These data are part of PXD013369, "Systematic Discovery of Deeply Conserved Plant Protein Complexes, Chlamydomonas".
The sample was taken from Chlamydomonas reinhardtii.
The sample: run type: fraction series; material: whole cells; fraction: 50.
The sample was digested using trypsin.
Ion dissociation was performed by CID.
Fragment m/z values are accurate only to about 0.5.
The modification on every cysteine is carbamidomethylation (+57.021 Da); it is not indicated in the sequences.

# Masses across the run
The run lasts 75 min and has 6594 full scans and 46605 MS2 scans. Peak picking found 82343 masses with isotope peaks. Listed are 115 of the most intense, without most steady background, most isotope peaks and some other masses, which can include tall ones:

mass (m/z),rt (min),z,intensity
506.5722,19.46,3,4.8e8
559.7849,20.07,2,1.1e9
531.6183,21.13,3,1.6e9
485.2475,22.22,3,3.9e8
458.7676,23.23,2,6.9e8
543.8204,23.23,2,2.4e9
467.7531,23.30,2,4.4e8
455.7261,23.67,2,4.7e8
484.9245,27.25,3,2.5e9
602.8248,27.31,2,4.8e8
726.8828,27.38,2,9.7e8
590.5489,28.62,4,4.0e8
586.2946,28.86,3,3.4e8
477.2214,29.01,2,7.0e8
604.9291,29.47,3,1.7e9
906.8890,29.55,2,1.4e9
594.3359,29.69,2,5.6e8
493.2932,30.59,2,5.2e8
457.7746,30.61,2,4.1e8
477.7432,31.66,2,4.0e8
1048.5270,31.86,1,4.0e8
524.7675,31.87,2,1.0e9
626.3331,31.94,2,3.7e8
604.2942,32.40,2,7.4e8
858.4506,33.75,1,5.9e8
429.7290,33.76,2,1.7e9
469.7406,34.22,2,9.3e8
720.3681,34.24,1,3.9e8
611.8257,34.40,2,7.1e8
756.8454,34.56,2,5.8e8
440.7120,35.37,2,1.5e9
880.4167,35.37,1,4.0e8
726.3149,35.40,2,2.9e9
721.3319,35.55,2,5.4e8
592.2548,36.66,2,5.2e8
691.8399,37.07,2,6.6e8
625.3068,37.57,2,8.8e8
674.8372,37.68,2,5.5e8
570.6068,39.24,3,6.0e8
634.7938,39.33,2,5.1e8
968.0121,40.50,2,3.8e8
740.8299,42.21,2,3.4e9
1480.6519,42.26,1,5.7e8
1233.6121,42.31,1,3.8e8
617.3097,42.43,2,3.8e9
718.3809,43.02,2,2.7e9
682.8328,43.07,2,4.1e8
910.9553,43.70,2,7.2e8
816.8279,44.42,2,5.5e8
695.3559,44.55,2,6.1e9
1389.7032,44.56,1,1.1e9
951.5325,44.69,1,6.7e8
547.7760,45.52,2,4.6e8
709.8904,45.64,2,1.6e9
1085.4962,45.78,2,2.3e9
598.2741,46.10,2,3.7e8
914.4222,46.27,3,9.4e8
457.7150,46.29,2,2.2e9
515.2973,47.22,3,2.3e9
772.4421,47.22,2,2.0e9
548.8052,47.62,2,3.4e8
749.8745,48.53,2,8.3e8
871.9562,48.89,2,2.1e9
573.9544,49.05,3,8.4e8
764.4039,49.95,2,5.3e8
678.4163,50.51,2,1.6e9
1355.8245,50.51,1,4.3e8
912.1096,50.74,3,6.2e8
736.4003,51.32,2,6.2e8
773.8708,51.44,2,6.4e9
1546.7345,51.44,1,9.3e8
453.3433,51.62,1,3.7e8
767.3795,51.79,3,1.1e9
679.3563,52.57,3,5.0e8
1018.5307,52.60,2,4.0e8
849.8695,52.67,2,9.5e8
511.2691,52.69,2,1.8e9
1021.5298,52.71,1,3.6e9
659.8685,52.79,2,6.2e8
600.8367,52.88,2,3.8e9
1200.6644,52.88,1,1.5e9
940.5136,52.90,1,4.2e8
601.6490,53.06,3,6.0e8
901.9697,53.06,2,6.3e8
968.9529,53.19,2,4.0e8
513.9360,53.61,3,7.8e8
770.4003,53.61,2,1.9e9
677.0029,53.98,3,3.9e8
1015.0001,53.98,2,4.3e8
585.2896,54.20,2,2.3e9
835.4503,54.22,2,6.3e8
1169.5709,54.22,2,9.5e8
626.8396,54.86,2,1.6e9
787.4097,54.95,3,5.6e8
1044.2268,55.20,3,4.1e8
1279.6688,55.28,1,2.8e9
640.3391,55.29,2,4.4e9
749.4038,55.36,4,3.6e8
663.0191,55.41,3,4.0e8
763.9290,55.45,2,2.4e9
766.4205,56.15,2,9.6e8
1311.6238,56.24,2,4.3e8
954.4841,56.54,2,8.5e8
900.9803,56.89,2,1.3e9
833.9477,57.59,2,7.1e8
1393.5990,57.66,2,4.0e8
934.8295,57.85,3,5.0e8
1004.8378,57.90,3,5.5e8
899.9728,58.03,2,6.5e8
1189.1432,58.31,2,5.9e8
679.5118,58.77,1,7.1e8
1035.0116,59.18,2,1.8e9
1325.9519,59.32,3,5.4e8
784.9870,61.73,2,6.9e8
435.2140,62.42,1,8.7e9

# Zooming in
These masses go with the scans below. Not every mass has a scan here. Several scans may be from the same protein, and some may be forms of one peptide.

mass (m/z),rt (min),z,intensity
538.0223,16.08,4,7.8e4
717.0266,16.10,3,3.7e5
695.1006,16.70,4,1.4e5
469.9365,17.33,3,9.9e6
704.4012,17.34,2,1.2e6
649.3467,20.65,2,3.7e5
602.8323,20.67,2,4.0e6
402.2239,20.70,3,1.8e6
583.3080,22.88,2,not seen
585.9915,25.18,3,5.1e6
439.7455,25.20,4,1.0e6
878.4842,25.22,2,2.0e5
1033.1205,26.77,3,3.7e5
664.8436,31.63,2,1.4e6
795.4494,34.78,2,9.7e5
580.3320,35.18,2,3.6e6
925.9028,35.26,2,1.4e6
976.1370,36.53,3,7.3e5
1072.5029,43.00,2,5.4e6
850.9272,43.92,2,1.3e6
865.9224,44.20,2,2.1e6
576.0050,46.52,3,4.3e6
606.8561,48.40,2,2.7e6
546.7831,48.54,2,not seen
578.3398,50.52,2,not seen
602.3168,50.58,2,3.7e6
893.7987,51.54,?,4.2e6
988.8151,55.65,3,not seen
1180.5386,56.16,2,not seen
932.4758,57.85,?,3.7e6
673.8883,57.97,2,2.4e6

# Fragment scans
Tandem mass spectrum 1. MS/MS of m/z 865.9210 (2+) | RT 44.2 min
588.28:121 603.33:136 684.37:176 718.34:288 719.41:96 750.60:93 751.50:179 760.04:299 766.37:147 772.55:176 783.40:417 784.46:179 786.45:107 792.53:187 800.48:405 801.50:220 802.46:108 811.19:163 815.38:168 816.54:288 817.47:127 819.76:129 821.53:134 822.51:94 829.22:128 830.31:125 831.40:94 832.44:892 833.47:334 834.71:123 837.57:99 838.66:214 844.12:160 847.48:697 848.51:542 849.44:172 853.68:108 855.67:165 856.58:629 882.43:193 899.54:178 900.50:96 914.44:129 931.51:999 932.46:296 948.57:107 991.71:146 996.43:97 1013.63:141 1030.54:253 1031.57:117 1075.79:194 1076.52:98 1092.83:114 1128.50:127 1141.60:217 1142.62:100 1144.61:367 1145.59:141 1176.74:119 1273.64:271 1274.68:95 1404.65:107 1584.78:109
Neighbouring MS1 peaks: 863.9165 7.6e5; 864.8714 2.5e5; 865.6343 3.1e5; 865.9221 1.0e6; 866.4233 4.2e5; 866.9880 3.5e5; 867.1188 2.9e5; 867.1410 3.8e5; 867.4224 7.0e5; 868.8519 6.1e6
Assigned peaks: 603.33 is y5 | 718.34 is y6 +D | 832.44 is y7 +N | 931.51 is y8 +V | 1030.54 is y9 +V | 1144.61 is y10 +N | 1273.64 is y11 +E | 1404.65 is y12 +M | 760.04 is y13++ +N | 816.54 is y14++ +L | 800.48 is b7 | 899.54 is b8 +V | 1013.63 is b9 +N | 1128.50 is b10 +D | 1584.78 is b14 | 815.38 is y7-NH3 | 914.44 is y8-NH3 | 684.37 is b6-NH3 | 783.40 is b7-NH3 | 882.43 is b8-NH3 | 996.43 is b9-NH3 | 856.58 is precursor-H2O++ | 719.41 is y6 isotope | 784.46 is b7-NH3 isotope | 801.50 is b7 isotope | 833.47 is y7 isotope | 900.50 is b8 isotope | 932.46 is y8 isotope | 1031.57 is y9 isotope | 1145.59 is y10 isotope | 1274.68 is y11 isotope
ID: VLNMENVVNDNDNIK, 99%
Protein: Uncharacterized protein (CHLRE_01g013350v5, A8HPE9)

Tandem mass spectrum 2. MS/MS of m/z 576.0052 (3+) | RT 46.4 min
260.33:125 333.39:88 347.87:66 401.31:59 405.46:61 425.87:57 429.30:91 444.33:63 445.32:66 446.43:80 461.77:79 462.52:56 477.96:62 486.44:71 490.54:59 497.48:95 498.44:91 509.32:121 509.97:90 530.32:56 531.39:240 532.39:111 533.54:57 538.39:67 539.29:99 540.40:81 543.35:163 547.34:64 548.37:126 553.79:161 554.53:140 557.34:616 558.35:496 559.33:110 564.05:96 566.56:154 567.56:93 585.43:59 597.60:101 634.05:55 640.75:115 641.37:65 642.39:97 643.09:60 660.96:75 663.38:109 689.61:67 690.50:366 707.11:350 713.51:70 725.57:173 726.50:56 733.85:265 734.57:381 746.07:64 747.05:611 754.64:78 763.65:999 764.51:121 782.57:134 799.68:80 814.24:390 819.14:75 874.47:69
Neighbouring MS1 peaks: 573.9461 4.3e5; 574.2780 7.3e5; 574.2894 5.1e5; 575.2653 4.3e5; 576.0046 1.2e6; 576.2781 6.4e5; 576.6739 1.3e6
Assigned peaks: 260.33 is y2 +LK | 486.44 is y4 +PE | 585.43 is y5 +V | 713.51 is y6 +K | 477.96 is y8++ +KL | 642.39 is y11++ +DVD | 707.11 is y12++ +E | 763.65 is y13++ +L | 814.24 is y14++ +T | 733.85 is b13++
ID: VTLEDVDKLKVPELK, 99%
Protein: Uncharacterized protein (CHLRE_03g176100v5, A8IDY8)

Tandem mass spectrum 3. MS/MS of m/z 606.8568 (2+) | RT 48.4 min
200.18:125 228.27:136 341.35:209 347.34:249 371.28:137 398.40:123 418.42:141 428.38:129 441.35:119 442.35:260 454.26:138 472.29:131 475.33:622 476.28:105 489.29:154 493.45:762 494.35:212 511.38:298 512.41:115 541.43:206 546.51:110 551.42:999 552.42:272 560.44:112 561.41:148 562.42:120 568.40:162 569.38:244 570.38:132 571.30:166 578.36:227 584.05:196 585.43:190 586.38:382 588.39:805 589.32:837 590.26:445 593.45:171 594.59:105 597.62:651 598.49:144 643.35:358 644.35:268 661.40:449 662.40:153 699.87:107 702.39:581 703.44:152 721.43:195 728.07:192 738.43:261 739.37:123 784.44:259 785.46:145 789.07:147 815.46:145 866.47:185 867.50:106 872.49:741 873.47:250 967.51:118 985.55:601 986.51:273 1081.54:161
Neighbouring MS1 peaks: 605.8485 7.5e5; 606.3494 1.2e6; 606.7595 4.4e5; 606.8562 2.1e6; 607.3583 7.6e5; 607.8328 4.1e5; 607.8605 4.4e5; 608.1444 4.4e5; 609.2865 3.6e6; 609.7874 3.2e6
Assigned peaks: 347.34 is y3 +TAR | 475.33 is y5 +GA | 702.39 is y7 +VQ | 815.46 is y8 +L | 872.49 is y9 +G | 985.55 is y10 +L | 493.45 is y10++ | 341.35 is b3 +NIL | 511.38 is b5 +GL | 738.43 is b7 +VQ | 866.47 is b9 +GA | 967.51 is b10 +T | 593.45 is b6-NH3 | 721.43 is b7-NH3 | 200.18 is a2 | 597.62 is precursor-H2O++ | 476.28 is y5 isotope | 512.41 is b5 isotope | 703.44 is y7 isotope | 739.37 is b7 isotope | 867.50 is b9 isotope | 873.47 is y9 isotope | 986.51 is y10 isotope
ID: NILGLVQGATAR, 99%
Protein: Uncharacterized protein (CHLRE_09g414200v5, A8J4X1)

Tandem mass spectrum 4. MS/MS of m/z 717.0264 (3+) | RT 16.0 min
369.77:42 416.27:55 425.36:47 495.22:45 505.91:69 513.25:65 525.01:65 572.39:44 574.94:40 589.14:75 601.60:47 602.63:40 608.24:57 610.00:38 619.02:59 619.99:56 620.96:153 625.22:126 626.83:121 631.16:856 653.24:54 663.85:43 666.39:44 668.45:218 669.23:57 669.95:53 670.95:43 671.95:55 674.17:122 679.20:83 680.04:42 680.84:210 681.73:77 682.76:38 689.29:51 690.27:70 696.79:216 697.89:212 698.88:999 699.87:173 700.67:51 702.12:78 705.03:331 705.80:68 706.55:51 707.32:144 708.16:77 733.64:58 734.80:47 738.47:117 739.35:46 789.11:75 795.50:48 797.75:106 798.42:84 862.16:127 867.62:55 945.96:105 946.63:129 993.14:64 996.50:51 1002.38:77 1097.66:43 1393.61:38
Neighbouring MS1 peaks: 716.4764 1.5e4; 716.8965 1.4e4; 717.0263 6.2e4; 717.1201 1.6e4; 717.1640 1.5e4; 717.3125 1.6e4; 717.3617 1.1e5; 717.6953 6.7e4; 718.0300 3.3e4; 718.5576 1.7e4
Assigned peaks: 416.27 is y4 | 513.25 is y5 +P | 738.47 is y7 +PK | 369.77 is y7++ | 996.50 is y9 +EE | 1097.66 is y10 +T | 733.64 is y14++ | 797.75 is y15++ +E | 862.16 is y16++ +K | 945.96 is y18++ +PA | 631.16 is y18+++ | 674.17 is y19+++ +E | 706.55 is b13++ | 495.22 is y5-H2O | 625.22 is y18-H2O+++ | 666.39 is b6-H2O | 1393.61 is b13-H2O | 739.35 is y7 isotope
ID: EEPAKEEPAATEEPKPTPAK, 99%
Protein: SAP domain-containing protein (CHLRE_03g204950v5, A0A2K3DZ41)

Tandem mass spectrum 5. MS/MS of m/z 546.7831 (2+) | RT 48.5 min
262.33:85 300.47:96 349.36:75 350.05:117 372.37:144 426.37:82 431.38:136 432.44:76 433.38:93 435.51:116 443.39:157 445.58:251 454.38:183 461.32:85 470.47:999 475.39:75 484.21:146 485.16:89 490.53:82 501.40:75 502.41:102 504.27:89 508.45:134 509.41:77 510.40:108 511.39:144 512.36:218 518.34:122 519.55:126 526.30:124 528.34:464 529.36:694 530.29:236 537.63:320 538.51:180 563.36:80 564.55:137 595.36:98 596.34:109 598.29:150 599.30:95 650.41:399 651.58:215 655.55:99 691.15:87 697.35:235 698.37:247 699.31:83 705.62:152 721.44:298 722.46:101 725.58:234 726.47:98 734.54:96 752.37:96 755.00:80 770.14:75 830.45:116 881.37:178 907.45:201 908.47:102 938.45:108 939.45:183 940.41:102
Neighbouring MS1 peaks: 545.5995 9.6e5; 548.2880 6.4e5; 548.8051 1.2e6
Assigned peaks: 563.36 is y4 | 650.41 is y5 +S | 721.44 is y6 +A | 907.45 is y7 +W | 454.38 is y7++ | 511.39 is y8++ +N | 537.63 is precursor-H2O++ | 651.58 is y5 isotope | 722.46 is y6 isotope | 908.47 is y7 isotope
ID: ANWASQFLR, 99%
Protein: SART-1 family protein (CHLRE_03g156100v5, A0A2K3DW25)

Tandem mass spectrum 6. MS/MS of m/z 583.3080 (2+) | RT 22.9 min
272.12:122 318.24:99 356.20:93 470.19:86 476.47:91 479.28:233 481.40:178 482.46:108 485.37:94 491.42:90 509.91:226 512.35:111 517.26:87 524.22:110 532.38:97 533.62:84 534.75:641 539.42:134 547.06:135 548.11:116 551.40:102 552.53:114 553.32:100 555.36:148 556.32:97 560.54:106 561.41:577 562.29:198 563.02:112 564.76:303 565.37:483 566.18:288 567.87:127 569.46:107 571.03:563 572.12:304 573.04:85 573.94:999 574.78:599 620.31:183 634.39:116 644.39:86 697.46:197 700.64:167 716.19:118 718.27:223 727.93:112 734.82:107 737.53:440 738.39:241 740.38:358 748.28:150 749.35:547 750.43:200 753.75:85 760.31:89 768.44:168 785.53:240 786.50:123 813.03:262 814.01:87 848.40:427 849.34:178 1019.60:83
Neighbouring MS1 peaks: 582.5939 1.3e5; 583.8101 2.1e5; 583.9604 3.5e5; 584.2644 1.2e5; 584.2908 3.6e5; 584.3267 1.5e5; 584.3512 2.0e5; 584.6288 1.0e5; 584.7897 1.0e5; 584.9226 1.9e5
Assigned peaks: 634.39 is y5 | 749.35 is y6 +D | 848.40 is y7 +V | 481.40 is y8++ +I | 509.91 is y9++ +G | 318.24 is b3 +FGI | 532.38 is b5 +VD | 1019.60 is b9 | 573.94 is precursor-H2O++ | 750.43 is y6 isotope | 849.34 is y7 isotope
ID: FGIVDEETKK, 70%
Protein: Uncharacterized protein (CHLRE_03g176100v5, A8IDY8), if the peptide is right

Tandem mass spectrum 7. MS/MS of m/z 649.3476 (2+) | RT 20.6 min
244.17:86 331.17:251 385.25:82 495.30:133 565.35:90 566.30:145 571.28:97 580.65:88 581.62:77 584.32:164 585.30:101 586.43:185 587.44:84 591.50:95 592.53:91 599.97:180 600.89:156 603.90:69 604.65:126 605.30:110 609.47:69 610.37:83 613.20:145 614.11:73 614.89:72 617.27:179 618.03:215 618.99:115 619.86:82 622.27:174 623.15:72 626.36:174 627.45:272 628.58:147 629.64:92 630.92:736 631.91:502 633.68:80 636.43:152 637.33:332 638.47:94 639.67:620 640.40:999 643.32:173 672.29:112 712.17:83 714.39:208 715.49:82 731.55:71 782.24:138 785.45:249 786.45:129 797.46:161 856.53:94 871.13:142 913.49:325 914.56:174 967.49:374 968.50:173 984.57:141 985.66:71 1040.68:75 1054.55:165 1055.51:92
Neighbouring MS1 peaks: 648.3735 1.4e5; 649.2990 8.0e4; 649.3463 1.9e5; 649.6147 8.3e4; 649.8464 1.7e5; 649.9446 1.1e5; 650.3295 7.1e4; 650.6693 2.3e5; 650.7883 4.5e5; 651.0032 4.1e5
Assigned peaks: 244.17 is y2 +PK | 331.17 is y3 +S | 586.43 is y6 +GVV | 643.32 is y7 +G | 714.39 is y8 +A | 785.45 is y9 +A | 856.53 is y10 +A | 913.49 is y11 +G | 984.57 is y12 +A | 385.25 is b6 | 584.32 is b9 +GAA | 967.49 is b14 | 1054.55 is b15 +S | 626.36 is y7-NH3 | 495.30 is b8-H2O | 566.30 is b9-H2O | 637.33 is b10-H2O | 640.40 is precursor-H2O++ | 587.44 is y6 isotope | 638.47 is b10-H2O isotope | 715.49 is y8 isotope | 786.45 is y9 isotope | 914.56 is y11 isotope | 968.50 is b14 isotope | 985.66 is y12 isotope
ID: GGAGAAGAAAGGVVSPK, 99%
Protein: SAP domain-containing protein (CHLRE_03g204950v5, A0A2K3DZ41)

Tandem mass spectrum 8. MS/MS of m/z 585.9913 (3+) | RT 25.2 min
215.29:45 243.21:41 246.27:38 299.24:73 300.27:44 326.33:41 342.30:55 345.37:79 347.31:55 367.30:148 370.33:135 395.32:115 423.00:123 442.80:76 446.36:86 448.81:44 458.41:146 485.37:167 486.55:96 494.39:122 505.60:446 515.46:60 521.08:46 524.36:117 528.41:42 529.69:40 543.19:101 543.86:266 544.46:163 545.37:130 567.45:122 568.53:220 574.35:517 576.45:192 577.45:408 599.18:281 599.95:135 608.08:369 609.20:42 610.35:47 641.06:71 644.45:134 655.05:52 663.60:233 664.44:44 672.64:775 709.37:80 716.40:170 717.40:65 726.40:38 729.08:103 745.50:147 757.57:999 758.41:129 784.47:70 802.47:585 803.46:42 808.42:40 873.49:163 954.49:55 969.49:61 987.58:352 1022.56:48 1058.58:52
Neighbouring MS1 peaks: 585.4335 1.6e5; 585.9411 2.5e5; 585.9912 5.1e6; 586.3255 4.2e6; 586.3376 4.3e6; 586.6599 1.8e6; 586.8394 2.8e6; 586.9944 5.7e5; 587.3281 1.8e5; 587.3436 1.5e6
Assigned peaks: 246.27 is y2 +AR | 345.37 is y3 +V | 458.41 is y4 +L | 716.40 is y6 +EE | 423.00 is y7++ +K | 515.46 is y9++ +GK | 543.86 is y10++ +G | 608.08 is y11++ +Q | 672.64 is y12++ +E | 729.08 is y13++ +L | 757.57 is y14++ +G | 505.60 is y14+++ | 543.19 is y15+++ +L | 243.21 is b2 +EL | 784.47 is b8 | 521.08 is b10++ +KK | 663.60 is y12-H2O++ | 395.32 is b4-H2O | 524.36 is b5-H2O | 709.37 is b7-H2O | 1022.56 is b10-H2O | 576.45 is b11-H2O++ | 717.40 is y6 isotope
ID: ELGLEQGGKKEELVAR, 99%
Protein: Uncharacterized protein (CHLRE_03g176100v5, A8IDY8)

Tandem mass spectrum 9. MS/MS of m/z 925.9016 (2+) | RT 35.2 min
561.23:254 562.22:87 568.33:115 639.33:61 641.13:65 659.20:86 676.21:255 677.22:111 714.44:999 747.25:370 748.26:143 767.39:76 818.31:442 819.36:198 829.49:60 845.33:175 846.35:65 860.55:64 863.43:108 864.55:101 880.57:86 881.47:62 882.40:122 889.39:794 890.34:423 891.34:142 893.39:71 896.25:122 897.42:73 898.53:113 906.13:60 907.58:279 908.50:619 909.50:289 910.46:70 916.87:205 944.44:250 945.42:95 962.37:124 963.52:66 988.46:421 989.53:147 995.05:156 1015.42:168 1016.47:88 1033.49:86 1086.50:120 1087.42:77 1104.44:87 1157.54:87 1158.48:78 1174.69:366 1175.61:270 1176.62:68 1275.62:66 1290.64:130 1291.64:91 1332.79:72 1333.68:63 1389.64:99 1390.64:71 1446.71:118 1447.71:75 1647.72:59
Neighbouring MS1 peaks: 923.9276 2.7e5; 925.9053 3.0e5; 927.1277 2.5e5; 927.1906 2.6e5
Assigned peaks: 561.23 is y7 | 676.21 is y8 +D | 747.25 is y9 +A | 818.31 is y10 +A | 889.39 is y11 +A | 988.46 is y12 +V | 1174.69 is y13 +W | 1275.62 is y14 +T | 1389.64 is y16 +GG | 1446.71 is y17 +G | 767.39 is y18++ +S | 860.55 is y20++ +GE | 677.22 is b8 | 863.43 is b9 +W | 962.37 is b10 +V | 1033.49 is b11 +A | 1104.44 is b12 +A | 1290.64 is b14 +AD | 1647.72 is b19 | 845.33 is b9-H2O | 944.44 is b10-H2O | 1015.42 is b11-H2O | 1086.50 is b12-H2O | 659.20 is b8-H2O or y8-NH3 | 1157.54 is y13-NH3 or b13-H2O | 916.87 is precursor-H2O++ | 562.22 is y7 isotope | 748.26 is y9 isotope | 819.36 is y10 isotope | 846.35 is b9-H2O isotope | 890.34 is y11 isotope | 945.42 is b10-H2O isotope | 963.52 is b10 isotope | 989.53 is y12 isotope | 1016.47 is b11-H2O isotope | 1087.42 is b12-H2O isotope | 1175.61 is y13 isotope | 1291.64 is b14 isotope | 1390.64 is y16 isotope | 1447.71 is y17 isotope
ID: MGESGGGTWVAAADGGGGEGK, 99%
Protein: SART-1 family protein (CHLRE_03g156100v5, A0A2K3DW25)

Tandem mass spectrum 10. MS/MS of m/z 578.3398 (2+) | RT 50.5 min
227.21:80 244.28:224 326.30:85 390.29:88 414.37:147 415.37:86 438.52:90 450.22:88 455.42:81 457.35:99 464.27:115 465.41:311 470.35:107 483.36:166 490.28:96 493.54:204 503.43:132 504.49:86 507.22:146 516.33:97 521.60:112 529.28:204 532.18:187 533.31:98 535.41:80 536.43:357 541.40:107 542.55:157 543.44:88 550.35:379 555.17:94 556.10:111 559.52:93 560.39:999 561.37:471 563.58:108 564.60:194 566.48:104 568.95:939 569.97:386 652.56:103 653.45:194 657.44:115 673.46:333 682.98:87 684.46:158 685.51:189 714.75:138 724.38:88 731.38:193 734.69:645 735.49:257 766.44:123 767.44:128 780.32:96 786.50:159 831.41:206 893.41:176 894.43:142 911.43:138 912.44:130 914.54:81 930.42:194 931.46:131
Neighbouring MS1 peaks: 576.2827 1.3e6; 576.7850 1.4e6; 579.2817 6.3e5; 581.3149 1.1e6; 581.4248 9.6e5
Assigned peaks: 390.29 is y3 +QDK | 503.43 is y4 +L | 673.46 is y6 +GL | 786.50 is y7 +L | 914.54 is y9 +GA | 493.54 is y10++ +A | 483.36 is b6 | 653.45 is b8 +GL | 766.44 is b9 +L | 465.41 is b6-H2O | 568.95 is precursor-H2O++
ID: GLAGALGLLQDK, 98%
Protein: SART-1 family protein (CHLRE_03g156100v5, A0A2K3DW25)

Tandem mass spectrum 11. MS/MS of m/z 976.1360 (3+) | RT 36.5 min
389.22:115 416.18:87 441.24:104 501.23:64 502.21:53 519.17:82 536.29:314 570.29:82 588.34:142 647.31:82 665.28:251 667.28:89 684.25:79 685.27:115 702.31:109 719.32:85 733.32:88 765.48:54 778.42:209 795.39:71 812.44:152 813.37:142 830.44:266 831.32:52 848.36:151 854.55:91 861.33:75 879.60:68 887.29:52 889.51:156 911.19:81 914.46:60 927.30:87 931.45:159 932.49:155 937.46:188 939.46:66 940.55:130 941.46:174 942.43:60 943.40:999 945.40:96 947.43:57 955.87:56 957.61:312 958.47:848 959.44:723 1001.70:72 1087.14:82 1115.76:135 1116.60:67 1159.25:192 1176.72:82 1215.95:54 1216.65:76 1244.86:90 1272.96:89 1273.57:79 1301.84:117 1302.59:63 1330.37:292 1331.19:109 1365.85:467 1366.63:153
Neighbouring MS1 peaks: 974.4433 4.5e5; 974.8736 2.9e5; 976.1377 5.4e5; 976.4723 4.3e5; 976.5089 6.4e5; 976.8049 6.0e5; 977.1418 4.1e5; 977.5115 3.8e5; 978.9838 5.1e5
Assigned peaks: 958.47 is y19++ | 1001.70 is y20++ +S | 1087.14 is y22++ +GN | 1115.76 is y23++ +G | 1159.25 is y24++ +S | 1215.95 is y25++ +N | 1244.86 is y26++ +G | 830.44 is y26+++ | 1272.96 is y27++ +G | 1301.84 is y28++ +G | 1330.37 is y29++ +G | 887.29 is y29+++ | 1365.85 is y30++ +A | 943.40 is y31+++ +P | 914.46 is b23-H2O++
ID: VPAGGGGNSGGNSGGSGSAAQMSNPVFPVRPR, 90%
Protein: Uncharacterized protein (CHLRE_03g193050v5, A0A2K3DYG2)

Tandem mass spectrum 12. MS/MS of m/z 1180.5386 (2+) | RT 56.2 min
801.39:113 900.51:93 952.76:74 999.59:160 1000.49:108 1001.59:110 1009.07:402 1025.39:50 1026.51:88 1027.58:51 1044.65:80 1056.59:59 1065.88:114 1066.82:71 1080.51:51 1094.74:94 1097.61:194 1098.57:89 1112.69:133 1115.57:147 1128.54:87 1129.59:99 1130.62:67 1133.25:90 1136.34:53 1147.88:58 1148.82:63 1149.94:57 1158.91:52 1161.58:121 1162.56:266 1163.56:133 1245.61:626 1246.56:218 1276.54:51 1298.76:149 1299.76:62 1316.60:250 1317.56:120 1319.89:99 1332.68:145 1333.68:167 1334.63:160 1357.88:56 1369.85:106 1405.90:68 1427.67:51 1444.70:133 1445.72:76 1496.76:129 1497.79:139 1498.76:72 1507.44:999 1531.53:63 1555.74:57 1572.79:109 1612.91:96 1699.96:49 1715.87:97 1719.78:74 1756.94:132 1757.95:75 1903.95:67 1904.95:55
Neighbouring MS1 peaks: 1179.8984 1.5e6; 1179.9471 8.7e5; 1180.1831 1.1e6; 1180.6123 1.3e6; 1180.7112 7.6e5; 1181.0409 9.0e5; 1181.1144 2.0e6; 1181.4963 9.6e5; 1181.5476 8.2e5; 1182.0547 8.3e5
Assigned peaks: 1001.59 is y7 | 1245.61 is y9 +PF | 1316.60 is y10 +A | 1444.70 is y11 +Q | 1572.79 is y12 +Q | 1719.78 is y13 +F | 1009.07 is y16++ +PEA | 1044.65 is b9 | 1115.57 is b10 +A | 1427.67 is y11-NH3 | 1555.74 is y12-NH3 | 1056.59 is y17-H2O++ | 1026.51 is b9-H2O | 1097.61 is b10-H2O | 1246.56 is y9 isotope | 1317.56 is y10 isotope | 1445.72 is y11 isotope
ID: ETLPEAFQQAPFCENFEFR, 99%
Protein: Uncharacterized protein (CHLRE_01g013350v5, A8HPE9)

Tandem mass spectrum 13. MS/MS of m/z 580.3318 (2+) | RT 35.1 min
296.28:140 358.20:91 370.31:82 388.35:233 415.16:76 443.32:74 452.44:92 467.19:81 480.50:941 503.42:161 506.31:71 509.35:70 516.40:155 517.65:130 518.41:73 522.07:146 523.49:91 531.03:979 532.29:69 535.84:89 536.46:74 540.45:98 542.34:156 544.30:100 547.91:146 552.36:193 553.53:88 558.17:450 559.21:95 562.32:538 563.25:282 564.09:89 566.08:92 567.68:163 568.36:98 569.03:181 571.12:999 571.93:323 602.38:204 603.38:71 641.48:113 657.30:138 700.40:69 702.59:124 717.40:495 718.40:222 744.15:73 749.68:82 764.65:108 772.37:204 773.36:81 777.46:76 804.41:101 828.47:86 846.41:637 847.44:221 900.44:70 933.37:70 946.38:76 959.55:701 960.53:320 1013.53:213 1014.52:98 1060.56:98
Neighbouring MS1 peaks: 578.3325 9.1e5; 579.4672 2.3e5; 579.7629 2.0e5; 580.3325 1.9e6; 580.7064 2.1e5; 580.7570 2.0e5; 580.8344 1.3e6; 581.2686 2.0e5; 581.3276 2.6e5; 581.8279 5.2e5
Assigned peaks: 388.35 is y3 +KLK | 503.42 is y4 +D | 602.38 is y5 +V | 717.40 is y6 +D | 846.41 is y7 +E | 959.55 is y8 +L | 480.50 is y8++ | 1060.56 is y9 +T | 531.03 is y9++ | 443.32 is b4 | 558.17 is b5 +D | 657.30 is b6 +V | 772.37 is b7 +D | 900.44 is b8 +K | 1013.53 is b9 +L | 370.31 is y3-H2O | 700.40 is y6-NH3 | 828.47 is y7-H2O | 296.28 is b3-H2O | 415.16 is a4 | 571.12 is precursor-H2O++ | 559.21 is b5 isotope | 603.38 is y5 isotope | 718.40 is y6 isotope | 773.36 is b7 isotope | 847.44 is y7 isotope | 960.53 is y8 isotope | 1014.52 is b9 isotope
ID: VTLEDVDKLK, 99%
Protein: Uncharacterized protein (CHLRE_03g176100v5, A8IDY8)

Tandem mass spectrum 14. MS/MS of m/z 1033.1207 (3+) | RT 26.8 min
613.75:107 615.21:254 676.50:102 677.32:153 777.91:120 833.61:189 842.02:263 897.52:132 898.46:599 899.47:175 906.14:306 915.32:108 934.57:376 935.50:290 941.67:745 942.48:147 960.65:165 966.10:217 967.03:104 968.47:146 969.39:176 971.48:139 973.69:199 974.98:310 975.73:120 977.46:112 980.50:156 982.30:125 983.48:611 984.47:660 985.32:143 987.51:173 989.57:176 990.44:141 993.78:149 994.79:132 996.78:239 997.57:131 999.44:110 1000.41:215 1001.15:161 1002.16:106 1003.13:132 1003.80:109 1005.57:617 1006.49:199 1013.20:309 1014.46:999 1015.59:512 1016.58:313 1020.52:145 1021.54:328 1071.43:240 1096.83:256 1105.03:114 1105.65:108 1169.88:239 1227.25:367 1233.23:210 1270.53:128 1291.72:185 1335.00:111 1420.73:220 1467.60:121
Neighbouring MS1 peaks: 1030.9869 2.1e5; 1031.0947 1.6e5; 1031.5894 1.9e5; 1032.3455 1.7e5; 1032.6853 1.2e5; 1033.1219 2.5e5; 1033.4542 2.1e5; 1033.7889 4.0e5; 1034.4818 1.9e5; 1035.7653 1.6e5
Assigned peaks: 615.21 is y7 | 898.46 is y10 +PAD | 777.91 is y16++ | 842.02 is y17++ +Q | 906.14 is y18++ +Q | 941.67 is y19++ +A | 1005.57 is y20++ +Q | 1105.03 is y22++ +QA | 1169.88 is y23++ +E | 1227.25 is y24++ +D | 1291.72 is y25++ +E | 1420.73 is y27++ +EE | 1001.15 is b17++ | 999.44 is b8-H2O | 1071.43 is b9-NH3 | 1270.53 is b23++ or b11-NH3 | 899.47 is y10 isotope
ID: QEEEEDEQAQAQQQAEEAKPADGGAPADK, 99%
Protein: SAP domain-containing protein (CHLRE_03g204950v5, A0A2K3DZ41)

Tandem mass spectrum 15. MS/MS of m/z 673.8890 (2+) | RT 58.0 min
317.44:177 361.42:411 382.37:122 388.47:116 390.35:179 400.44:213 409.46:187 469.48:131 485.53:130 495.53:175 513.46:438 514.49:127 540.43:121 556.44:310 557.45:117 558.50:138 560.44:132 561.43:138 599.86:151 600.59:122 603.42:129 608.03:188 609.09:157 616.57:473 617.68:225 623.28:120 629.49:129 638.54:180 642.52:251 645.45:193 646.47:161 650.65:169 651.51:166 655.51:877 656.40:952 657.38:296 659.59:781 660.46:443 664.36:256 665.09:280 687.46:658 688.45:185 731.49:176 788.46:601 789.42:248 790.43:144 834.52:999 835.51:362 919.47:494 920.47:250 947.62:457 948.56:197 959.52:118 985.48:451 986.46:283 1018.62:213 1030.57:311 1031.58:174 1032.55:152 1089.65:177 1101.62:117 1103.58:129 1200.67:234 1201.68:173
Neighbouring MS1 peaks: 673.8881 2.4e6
Assigned peaks: 616.57 is y6 | 687.46 is y7 +A | 834.52 is y8 +F | 947.62 is y9 +L | 1018.62 is y10 +A | 1089.65 is y11 +A | 513.46 is b6 | 731.49 is b8 +FA | 959.52 is b10 +DI | 1030.57 is b11 +A | 1101.62 is b12 +A | 1200.67 is b13 +V | 665.09 is precursor-H2O++ | 514.49 is b6 isotope | 617.68 is y6 isotope | 688.45 is y7 isotope | 835.51 is y8 isotope | 948.56 is y9 isotope | 1031.58 is b11 isotope | 1201.68 is b13 isotope
ID: SGIAALFADIAAVK, 99%
Protein: SART-1 family protein (CHLRE_03g156100v5, A0A2K3DW25)

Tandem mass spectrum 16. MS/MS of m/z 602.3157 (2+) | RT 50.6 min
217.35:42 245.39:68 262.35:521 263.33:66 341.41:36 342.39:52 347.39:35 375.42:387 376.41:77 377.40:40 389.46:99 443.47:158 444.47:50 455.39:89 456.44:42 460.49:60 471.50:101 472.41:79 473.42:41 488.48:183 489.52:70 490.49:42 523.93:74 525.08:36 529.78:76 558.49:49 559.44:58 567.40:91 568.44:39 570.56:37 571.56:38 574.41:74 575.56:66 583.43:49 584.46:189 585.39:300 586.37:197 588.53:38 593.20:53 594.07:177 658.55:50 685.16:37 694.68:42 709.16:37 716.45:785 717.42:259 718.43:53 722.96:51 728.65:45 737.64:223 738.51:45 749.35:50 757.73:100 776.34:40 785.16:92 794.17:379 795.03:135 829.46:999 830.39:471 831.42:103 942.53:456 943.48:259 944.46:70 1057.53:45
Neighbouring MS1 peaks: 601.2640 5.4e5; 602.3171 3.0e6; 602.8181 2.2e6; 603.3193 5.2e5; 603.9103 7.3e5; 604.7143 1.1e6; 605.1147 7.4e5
Assigned peaks: 389.46 is y3 +LEK | 716.45 is y6 +DPD | 829.46 is y7 +L | 942.53 is y8 +I | 262.35 is b2 +FN | 375.42 is b3 +I | 488.48 is b4 +L | 583.43 is y5-H2O | 584.46 is y5-NH3 | 245.39 is b2-NH3 | 471.50 is b4-NH3 | 585.39 is b5-H2O | 347.39 is a3 | 460.49 is a4 | 376.41 is b3 isotope | 489.52 is b4 isotope | 717.42 is y6 isotope | 830.39 is y7 isotope | 943.48 is y8 isotope
ID: FNILDPDLEK, 98%
Protein: Uncharacterized protein (CHLRE_03g176100v5, A8IDY8)

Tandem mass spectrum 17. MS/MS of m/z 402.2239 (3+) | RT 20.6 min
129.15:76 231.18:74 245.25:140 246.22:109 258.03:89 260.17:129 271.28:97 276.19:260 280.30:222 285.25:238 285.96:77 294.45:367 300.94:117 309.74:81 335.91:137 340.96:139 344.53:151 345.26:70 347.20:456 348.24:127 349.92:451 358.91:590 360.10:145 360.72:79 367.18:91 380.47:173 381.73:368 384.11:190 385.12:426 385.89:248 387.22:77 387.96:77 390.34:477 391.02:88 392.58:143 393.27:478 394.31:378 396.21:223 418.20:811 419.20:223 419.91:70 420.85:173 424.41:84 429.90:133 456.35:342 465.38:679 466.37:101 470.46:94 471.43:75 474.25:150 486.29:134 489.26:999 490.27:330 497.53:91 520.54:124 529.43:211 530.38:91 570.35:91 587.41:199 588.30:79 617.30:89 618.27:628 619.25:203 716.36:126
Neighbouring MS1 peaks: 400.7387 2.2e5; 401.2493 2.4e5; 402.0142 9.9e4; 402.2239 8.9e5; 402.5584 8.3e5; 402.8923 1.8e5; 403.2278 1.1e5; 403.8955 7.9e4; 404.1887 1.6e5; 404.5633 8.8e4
Assigned peaks: 347.20 is y3 +AEK | 418.20 is y4 +A | 489.26 is y5 +A | 245.25 is y5++ | 618.27 is y6 +E | 309.74 is y6++ | 529.43 is y10++ | 486.29 is b4 | 587.41 is b5 +T | 294.45 is b5++ | 716.36 is b6 +E | 358.91 is b6++ | 429.90 is b8++ +AA | 129.15 is y1-H2O | 420.85 is b8-H2O++ | 345.26 is a3 | 276.19 is y2 or b2 | 456.35 is b9-H2O++ or y9-H2O++ | 465.38 is y9++ or b9++ | 419.20 is y4 isotope | 490.27 is y5 isotope | 588.30 is b5 isotope | 619.25 is y6 isotope
ID: FKPLTEAAAEK, 99%
Protein: Uncharacterized protein (CHLRE_03g176100v5, A8IDY8)

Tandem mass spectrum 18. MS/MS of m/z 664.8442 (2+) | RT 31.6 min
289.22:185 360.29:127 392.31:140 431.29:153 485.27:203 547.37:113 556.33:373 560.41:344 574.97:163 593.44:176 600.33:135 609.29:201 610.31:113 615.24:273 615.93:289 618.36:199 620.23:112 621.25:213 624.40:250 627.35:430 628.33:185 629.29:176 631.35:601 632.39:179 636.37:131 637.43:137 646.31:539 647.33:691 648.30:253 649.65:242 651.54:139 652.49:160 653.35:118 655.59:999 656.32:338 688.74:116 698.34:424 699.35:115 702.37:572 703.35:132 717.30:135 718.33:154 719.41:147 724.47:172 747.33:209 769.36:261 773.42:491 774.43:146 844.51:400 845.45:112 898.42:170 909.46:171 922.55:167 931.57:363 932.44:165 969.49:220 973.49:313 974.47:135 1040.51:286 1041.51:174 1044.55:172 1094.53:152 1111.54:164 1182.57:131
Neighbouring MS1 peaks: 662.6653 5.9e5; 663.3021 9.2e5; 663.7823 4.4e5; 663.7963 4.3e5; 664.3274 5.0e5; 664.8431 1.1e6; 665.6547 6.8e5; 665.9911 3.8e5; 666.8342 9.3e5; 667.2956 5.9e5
Assigned peaks: 289.22 is y3 +AAK | 360.29 is y4 +A | 431.29 is y5 +A | 560.41 is y6 +E | 631.35 is y7 +A | 702.37 is y8 +A | 773.42 is y9 +A | 844.51 is y10 +A | 973.49 is y11 +E | 1044.55 is y12 +A | 485.27 is b6 | 556.33 is b7 +A | 627.35 is b8 +A | 698.34 is b9 +A | 769.36 is b10 +A | 898.42 is b11 +E | 969.49 is b12 +A | 1040.51 is b13 +A | 1111.54 is b14 +A | 1182.57 is b15 +A | 609.29 is b8-H2O | 655.59 is precursor-H2O++ | 628.33 is b8 isotope | 632.39 is y7 isotope | 699.35 is b9 isotope | 703.35 is y8 isotope | 774.43 is y9 isotope | 845.45 is y10 isotope | 974.47 is y11 isotope | 1041.51 is b13 isotope
ID: AAAAAEAAAAEAAAAK, 99%
Protein: SAP domain-containing protein (CHLRE_03g204950v5, A0A2K3DZ41)

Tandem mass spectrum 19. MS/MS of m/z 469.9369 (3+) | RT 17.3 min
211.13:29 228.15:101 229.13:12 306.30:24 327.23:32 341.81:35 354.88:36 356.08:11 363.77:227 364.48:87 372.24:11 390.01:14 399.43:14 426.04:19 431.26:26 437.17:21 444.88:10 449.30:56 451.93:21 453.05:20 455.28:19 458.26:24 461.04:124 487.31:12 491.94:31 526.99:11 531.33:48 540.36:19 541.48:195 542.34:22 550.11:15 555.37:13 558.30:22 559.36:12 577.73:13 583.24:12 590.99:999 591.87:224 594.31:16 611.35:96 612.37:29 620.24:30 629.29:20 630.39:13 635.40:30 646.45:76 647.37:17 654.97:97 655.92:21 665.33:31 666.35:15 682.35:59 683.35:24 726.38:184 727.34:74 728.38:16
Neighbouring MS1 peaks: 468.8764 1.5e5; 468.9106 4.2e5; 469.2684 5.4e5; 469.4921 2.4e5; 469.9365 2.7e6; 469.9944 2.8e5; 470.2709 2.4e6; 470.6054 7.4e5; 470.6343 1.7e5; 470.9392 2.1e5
Assigned peaks: 558.30 is y5 | 726.38 is y7 +PA | 363.77 is y7++ | 491.94 is y10++ +NAA | 541.48 is y11++ +V | 590.99 is y12++ +V | 654.97 is y13++ +Q | 228.15 is b2 +VQ | 327.23 is b3 +V | 611.35 is b6 +VNA | 682.35 is b7 +A | 341.81 is b7++ | 461.04 is b10++ +PAA | 211.13 is b2-NH3 | 665.33 is b7-NH3 | 666.35 is b7-NH3 isotope | 683.35 is b7 isotope | 727.34 is y7 isotope
ID: VQVVNAAPAADKPK, 99%
Protein: Uncharacterized protein (CHLRE_03g176100v5, A8IDY8)

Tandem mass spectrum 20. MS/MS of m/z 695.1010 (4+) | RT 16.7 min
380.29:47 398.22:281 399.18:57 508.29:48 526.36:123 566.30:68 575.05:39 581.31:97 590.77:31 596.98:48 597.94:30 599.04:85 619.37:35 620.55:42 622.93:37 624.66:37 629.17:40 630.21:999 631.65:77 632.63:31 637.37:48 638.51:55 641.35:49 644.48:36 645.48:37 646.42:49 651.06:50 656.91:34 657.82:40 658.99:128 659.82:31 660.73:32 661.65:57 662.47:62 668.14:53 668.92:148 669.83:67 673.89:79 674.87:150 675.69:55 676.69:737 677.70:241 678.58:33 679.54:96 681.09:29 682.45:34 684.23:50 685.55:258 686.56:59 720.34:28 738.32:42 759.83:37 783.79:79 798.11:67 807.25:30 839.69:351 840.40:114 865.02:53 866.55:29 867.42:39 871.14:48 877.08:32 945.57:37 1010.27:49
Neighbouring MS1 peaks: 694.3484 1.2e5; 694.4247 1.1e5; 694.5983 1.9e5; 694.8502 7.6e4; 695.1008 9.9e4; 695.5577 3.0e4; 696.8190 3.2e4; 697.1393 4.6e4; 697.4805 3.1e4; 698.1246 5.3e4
Assigned peaks: 641.35 is y6 | 668.92 is y13++ | 599.04 is y17+++ | 398.22 is y4-H2O | 839.69 is b16++ or y24+++ | 399.18 is y4-H2O isotope
ID: EEPAAKEEPAKEEPAATEEPKPTPAK picked at isotope +3, 99%
Protein: SAP domain-containing protein (CHLRE_03g204950v5, A0A2K3DZ41)

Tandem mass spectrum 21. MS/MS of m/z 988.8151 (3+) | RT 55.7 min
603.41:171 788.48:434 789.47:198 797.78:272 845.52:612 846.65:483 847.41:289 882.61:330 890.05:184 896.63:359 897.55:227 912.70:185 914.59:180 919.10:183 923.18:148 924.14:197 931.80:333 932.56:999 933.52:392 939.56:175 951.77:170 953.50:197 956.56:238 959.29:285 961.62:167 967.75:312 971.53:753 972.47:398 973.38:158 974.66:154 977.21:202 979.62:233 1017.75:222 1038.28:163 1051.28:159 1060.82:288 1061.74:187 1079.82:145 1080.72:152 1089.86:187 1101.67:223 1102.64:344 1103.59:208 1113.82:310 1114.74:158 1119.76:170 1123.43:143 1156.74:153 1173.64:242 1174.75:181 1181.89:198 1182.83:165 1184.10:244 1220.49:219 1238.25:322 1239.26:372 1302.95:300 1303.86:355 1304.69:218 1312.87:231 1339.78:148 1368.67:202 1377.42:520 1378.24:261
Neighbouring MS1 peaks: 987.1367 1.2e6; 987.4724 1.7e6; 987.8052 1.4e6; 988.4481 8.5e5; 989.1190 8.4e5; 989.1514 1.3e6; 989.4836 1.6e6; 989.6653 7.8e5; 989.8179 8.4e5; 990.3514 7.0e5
Assigned peaks: 603.41 is y5 | 788.48 is y7 +GQ | 845.52 is y8 +G | 932.56 is y9 +S | 1102.64 is y11 +IG | 1173.64 is y12 +A | 797.78 is b13++ | 896.63 is b15++ +VV | 931.80 is b16++ +A | 1060.82 is b19++ +IGS | 1181.89 is b22++ +GGQ | 1238.25 is b23++ +L | 1302.95 is b24++ +E | 923.18 is b16-H2O++ | 979.62 is b17-H2O++ | 789.47 is y7 isotope | 933.52 is y9 isotope | 1103.59 is y11 isotope | 1174.75 is y12 isotope
ID: TILDKYDEEEEEVVVAIGSGGQLEADR, 90%
Protein: SART-1 family protein (CHLRE_03g156100v5, A0A2K3DW25)

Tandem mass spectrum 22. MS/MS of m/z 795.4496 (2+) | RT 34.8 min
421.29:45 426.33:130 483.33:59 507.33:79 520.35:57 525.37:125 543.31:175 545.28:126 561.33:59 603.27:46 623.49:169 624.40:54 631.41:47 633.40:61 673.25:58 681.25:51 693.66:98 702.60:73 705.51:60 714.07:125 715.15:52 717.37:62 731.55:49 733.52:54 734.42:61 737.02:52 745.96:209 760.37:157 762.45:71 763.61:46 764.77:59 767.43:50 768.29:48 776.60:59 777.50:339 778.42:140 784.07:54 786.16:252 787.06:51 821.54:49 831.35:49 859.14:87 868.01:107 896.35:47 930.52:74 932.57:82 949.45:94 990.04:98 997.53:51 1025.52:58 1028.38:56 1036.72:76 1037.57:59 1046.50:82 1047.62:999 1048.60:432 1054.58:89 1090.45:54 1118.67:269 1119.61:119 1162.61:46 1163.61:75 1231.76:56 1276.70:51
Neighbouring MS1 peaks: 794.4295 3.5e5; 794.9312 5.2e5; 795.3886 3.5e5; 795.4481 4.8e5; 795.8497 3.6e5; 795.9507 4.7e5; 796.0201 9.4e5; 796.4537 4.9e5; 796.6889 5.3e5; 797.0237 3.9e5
Assigned peaks: 483.33 is y5 | 821.54 is y9 | 1047.62 is y11 +PE | 1118.67 is y12 +A | 1231.76 is y13 +L | 702.60 is y15++ +TA | 745.96 is y16++ +S | 543.31 is b6 | 1036.72 is b11 | 932.57 is y10-H2O | 693.66 is y15-H2O++ | 525.37 is b6-H2O | 1037.57 is b11 isotope | 1048.60 is y11 isotope | 1119.61 is y12 isotope
ID: VSTALAPEPVAAPAPAK, 99%
Protein: SAP domain-containing protein (CHLRE_03g204950v5, A0A2K3DZ41)

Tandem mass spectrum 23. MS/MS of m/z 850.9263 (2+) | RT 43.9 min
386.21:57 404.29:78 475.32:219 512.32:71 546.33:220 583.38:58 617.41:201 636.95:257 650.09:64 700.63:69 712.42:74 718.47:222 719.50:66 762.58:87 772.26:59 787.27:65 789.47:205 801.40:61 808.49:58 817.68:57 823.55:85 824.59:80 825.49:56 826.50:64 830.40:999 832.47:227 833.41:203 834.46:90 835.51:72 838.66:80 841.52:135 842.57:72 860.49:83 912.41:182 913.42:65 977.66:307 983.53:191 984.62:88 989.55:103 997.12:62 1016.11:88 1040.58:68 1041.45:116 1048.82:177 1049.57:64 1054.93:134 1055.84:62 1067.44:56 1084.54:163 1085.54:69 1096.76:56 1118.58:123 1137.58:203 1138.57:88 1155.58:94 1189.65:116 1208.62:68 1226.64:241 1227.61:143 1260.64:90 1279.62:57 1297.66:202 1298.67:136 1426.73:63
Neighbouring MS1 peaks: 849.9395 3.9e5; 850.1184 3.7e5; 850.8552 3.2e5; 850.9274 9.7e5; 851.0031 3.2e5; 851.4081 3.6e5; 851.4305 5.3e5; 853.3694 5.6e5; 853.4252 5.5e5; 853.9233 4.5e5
Assigned peaks: 404.29 is y3 +EQK | 475.32 is y4 +A | 546.33 is y5 +A | 617.41 is y6 +A | 718.47 is y7 +T | 789.47 is y8 +A | 860.49 is y9 +A | 989.55 is y10 +E | 1118.58 is y11 +E | 1189.65 is y12 +A | 1260.64 is y13 +A | 512.32 is b6 | 583.38 is b7 +A | 712.42 is b8 +E | 841.52 is b9 +E | 912.41 is b10 +A | 983.53 is b11 +A | 1084.54 is b12 +T | 1155.58 is b13 +A | 1226.64 is b14 +A | 1297.66 is b15 +A | 386.21 is y3-H2O | 1137.58 is b13-H2O | 1208.62 is b14-H2O | 1279.62 is b15-H2O | 719.50 is y7 isotope | 913.42 is b10 isotope | 984.62 is b11 isotope | 1085.54 is b12 isotope | 1227.61 is b14 isotope | 1298.67 is b15 isotope
ID: GAQLAAAEEAATAAAEQK, 99%
Protein: SART-1 family protein (CHLRE_03g156100v5, A0A2K3DW25)

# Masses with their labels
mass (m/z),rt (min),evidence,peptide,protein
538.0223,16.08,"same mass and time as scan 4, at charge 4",EEPAKEEPAATEEPKPTPAK,SAP domain-containing protein (A0A2K3DZ41)
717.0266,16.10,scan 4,EEPAKEEPAATEEPKPTPAK,SAP domain-containing protein (A0A2K3DZ41)
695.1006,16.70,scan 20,EEPAAKEEPAKEEPAATEEPKPTPAK picked at isotope +3,SAP domain-containing protein (A0A2K3DZ41)
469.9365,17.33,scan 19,VQVVNAAPAADKPK,Uncharacterized protein (A8IDY8)
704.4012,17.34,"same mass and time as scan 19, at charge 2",VQVVNAAPAADKPK,Uncharacterized protein (A8IDY8)
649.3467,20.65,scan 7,GGAGAAGAAAGGVVSPK,SAP domain-containing protein (A0A2K3DZ41)
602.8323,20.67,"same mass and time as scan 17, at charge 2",FKPLTEAAAEK,Uncharacterized protein (A8IDY8)
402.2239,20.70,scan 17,FKPLTEAAAEK,Uncharacterized protein (A8IDY8)
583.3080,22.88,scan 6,FGIVDEETKK (uncertain),"Uncharacterized protein (A8IDY8), if the peptide is right"
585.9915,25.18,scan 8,ELGLEQGGKKEELVAR,Uncharacterized protein (A8IDY8)
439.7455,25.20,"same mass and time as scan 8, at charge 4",ELGLEQGGKKEELVAR,Uncharacterized protein (A8IDY8)
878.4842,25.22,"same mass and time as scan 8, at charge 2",ELGLEQGGKKEELVAR,Uncharacterized protein (A8IDY8)
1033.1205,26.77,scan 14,QEEEEDEQAQAQQQAEEAKPADGGAPADK,SAP domain-containing protein (A0A2K3DZ41)
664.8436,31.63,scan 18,AAAAAEAAAAEAAAAK,SAP domain-containing protein (A0A2K3DZ41)
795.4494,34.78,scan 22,VSTALAPEPVAAPAPAK,SAP domain-containing protein (A0A2K3DZ41)
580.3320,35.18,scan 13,VTLEDVDKLK,Uncharacterized protein (A8IDY8)
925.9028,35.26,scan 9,MGESGGGTWVAAADGGGGEGK,SART-1 family protein (A0A2K3DW25)
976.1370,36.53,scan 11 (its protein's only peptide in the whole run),VPAGGGGNSGGNSGGSGSAAQMSNPVFPVRPR,Uncharacterized protein (A0A2K3DYG2) (rests on one peptide)
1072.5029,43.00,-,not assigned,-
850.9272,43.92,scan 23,GAQLAAAEEAATAAAEQK,SART-1 family protein (A0A2K3DW25)
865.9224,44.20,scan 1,VLNMENVVNDNDNIK,Uncharacterized protein (A8HPE9)
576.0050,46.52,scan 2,VTLEDVDKLKVPELK,Uncharacterized protein (A8IDY8)
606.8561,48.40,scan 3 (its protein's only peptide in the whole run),NILGLVQGATAR,Uncharacterized protein (A8J4X1) (rests on one peptide)
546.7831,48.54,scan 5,ANWASQFLR,SART-1 family protein (A0A2K3DW25)
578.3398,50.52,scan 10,GLAGALGLLQDK,SART-1 family protein (A0A2K3DW25)
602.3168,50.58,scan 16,FNILDPDLEK,Uncharacterized protein (A8IDY8)
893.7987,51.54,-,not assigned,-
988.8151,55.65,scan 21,TILDKYDEEEEEVVVAIGSGGQLEADR,SART-1 family protein (A0A2K3DW25)
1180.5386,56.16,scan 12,ETLPEAFQQAPFCENFEFR,Uncharacterized protein (A8HPE9)
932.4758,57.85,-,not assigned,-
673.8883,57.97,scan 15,SGIAALFADIAAVK,SART-1 family protein (A0A2K3DW25)

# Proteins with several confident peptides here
- Scans 1 and 12: 2 peptides of Uncharacterized protein (CHLRE_01g013350v5, A8HPE9). These scans cover residues 99-117 and 156-170 of its 220 residues.
- Scans 2, 8, 13, 16, 17 and 19: 6 peptides of Uncharacterized protein (CHLRE_03g176100v5, A8IDY8). These scans cover residues 2-16, 21-36, 119-132, 162-171 and 216-226 of its 254 residues. Scan 6 may belong here too.
- Scans 4, 7, 14, 18, 20 and 22: 6 peptides of SAP domain-containing protein (CHLRE_03g204950v5, A0A2K3DZ41). These scans cover residues 180-205, 221-249, 327-342, 441-457 and 565-581 of its 767 residues.
- Scans 5, 9, 10, 15, 21 and 23: 6 peptides of SART-1 family protein (CHLRE_03g156100v5, A0A2K3DW25). These scans cover residues 225-251, 347-364, 375-383, 472-485, 568-588 and 626-637 of its 851 residues.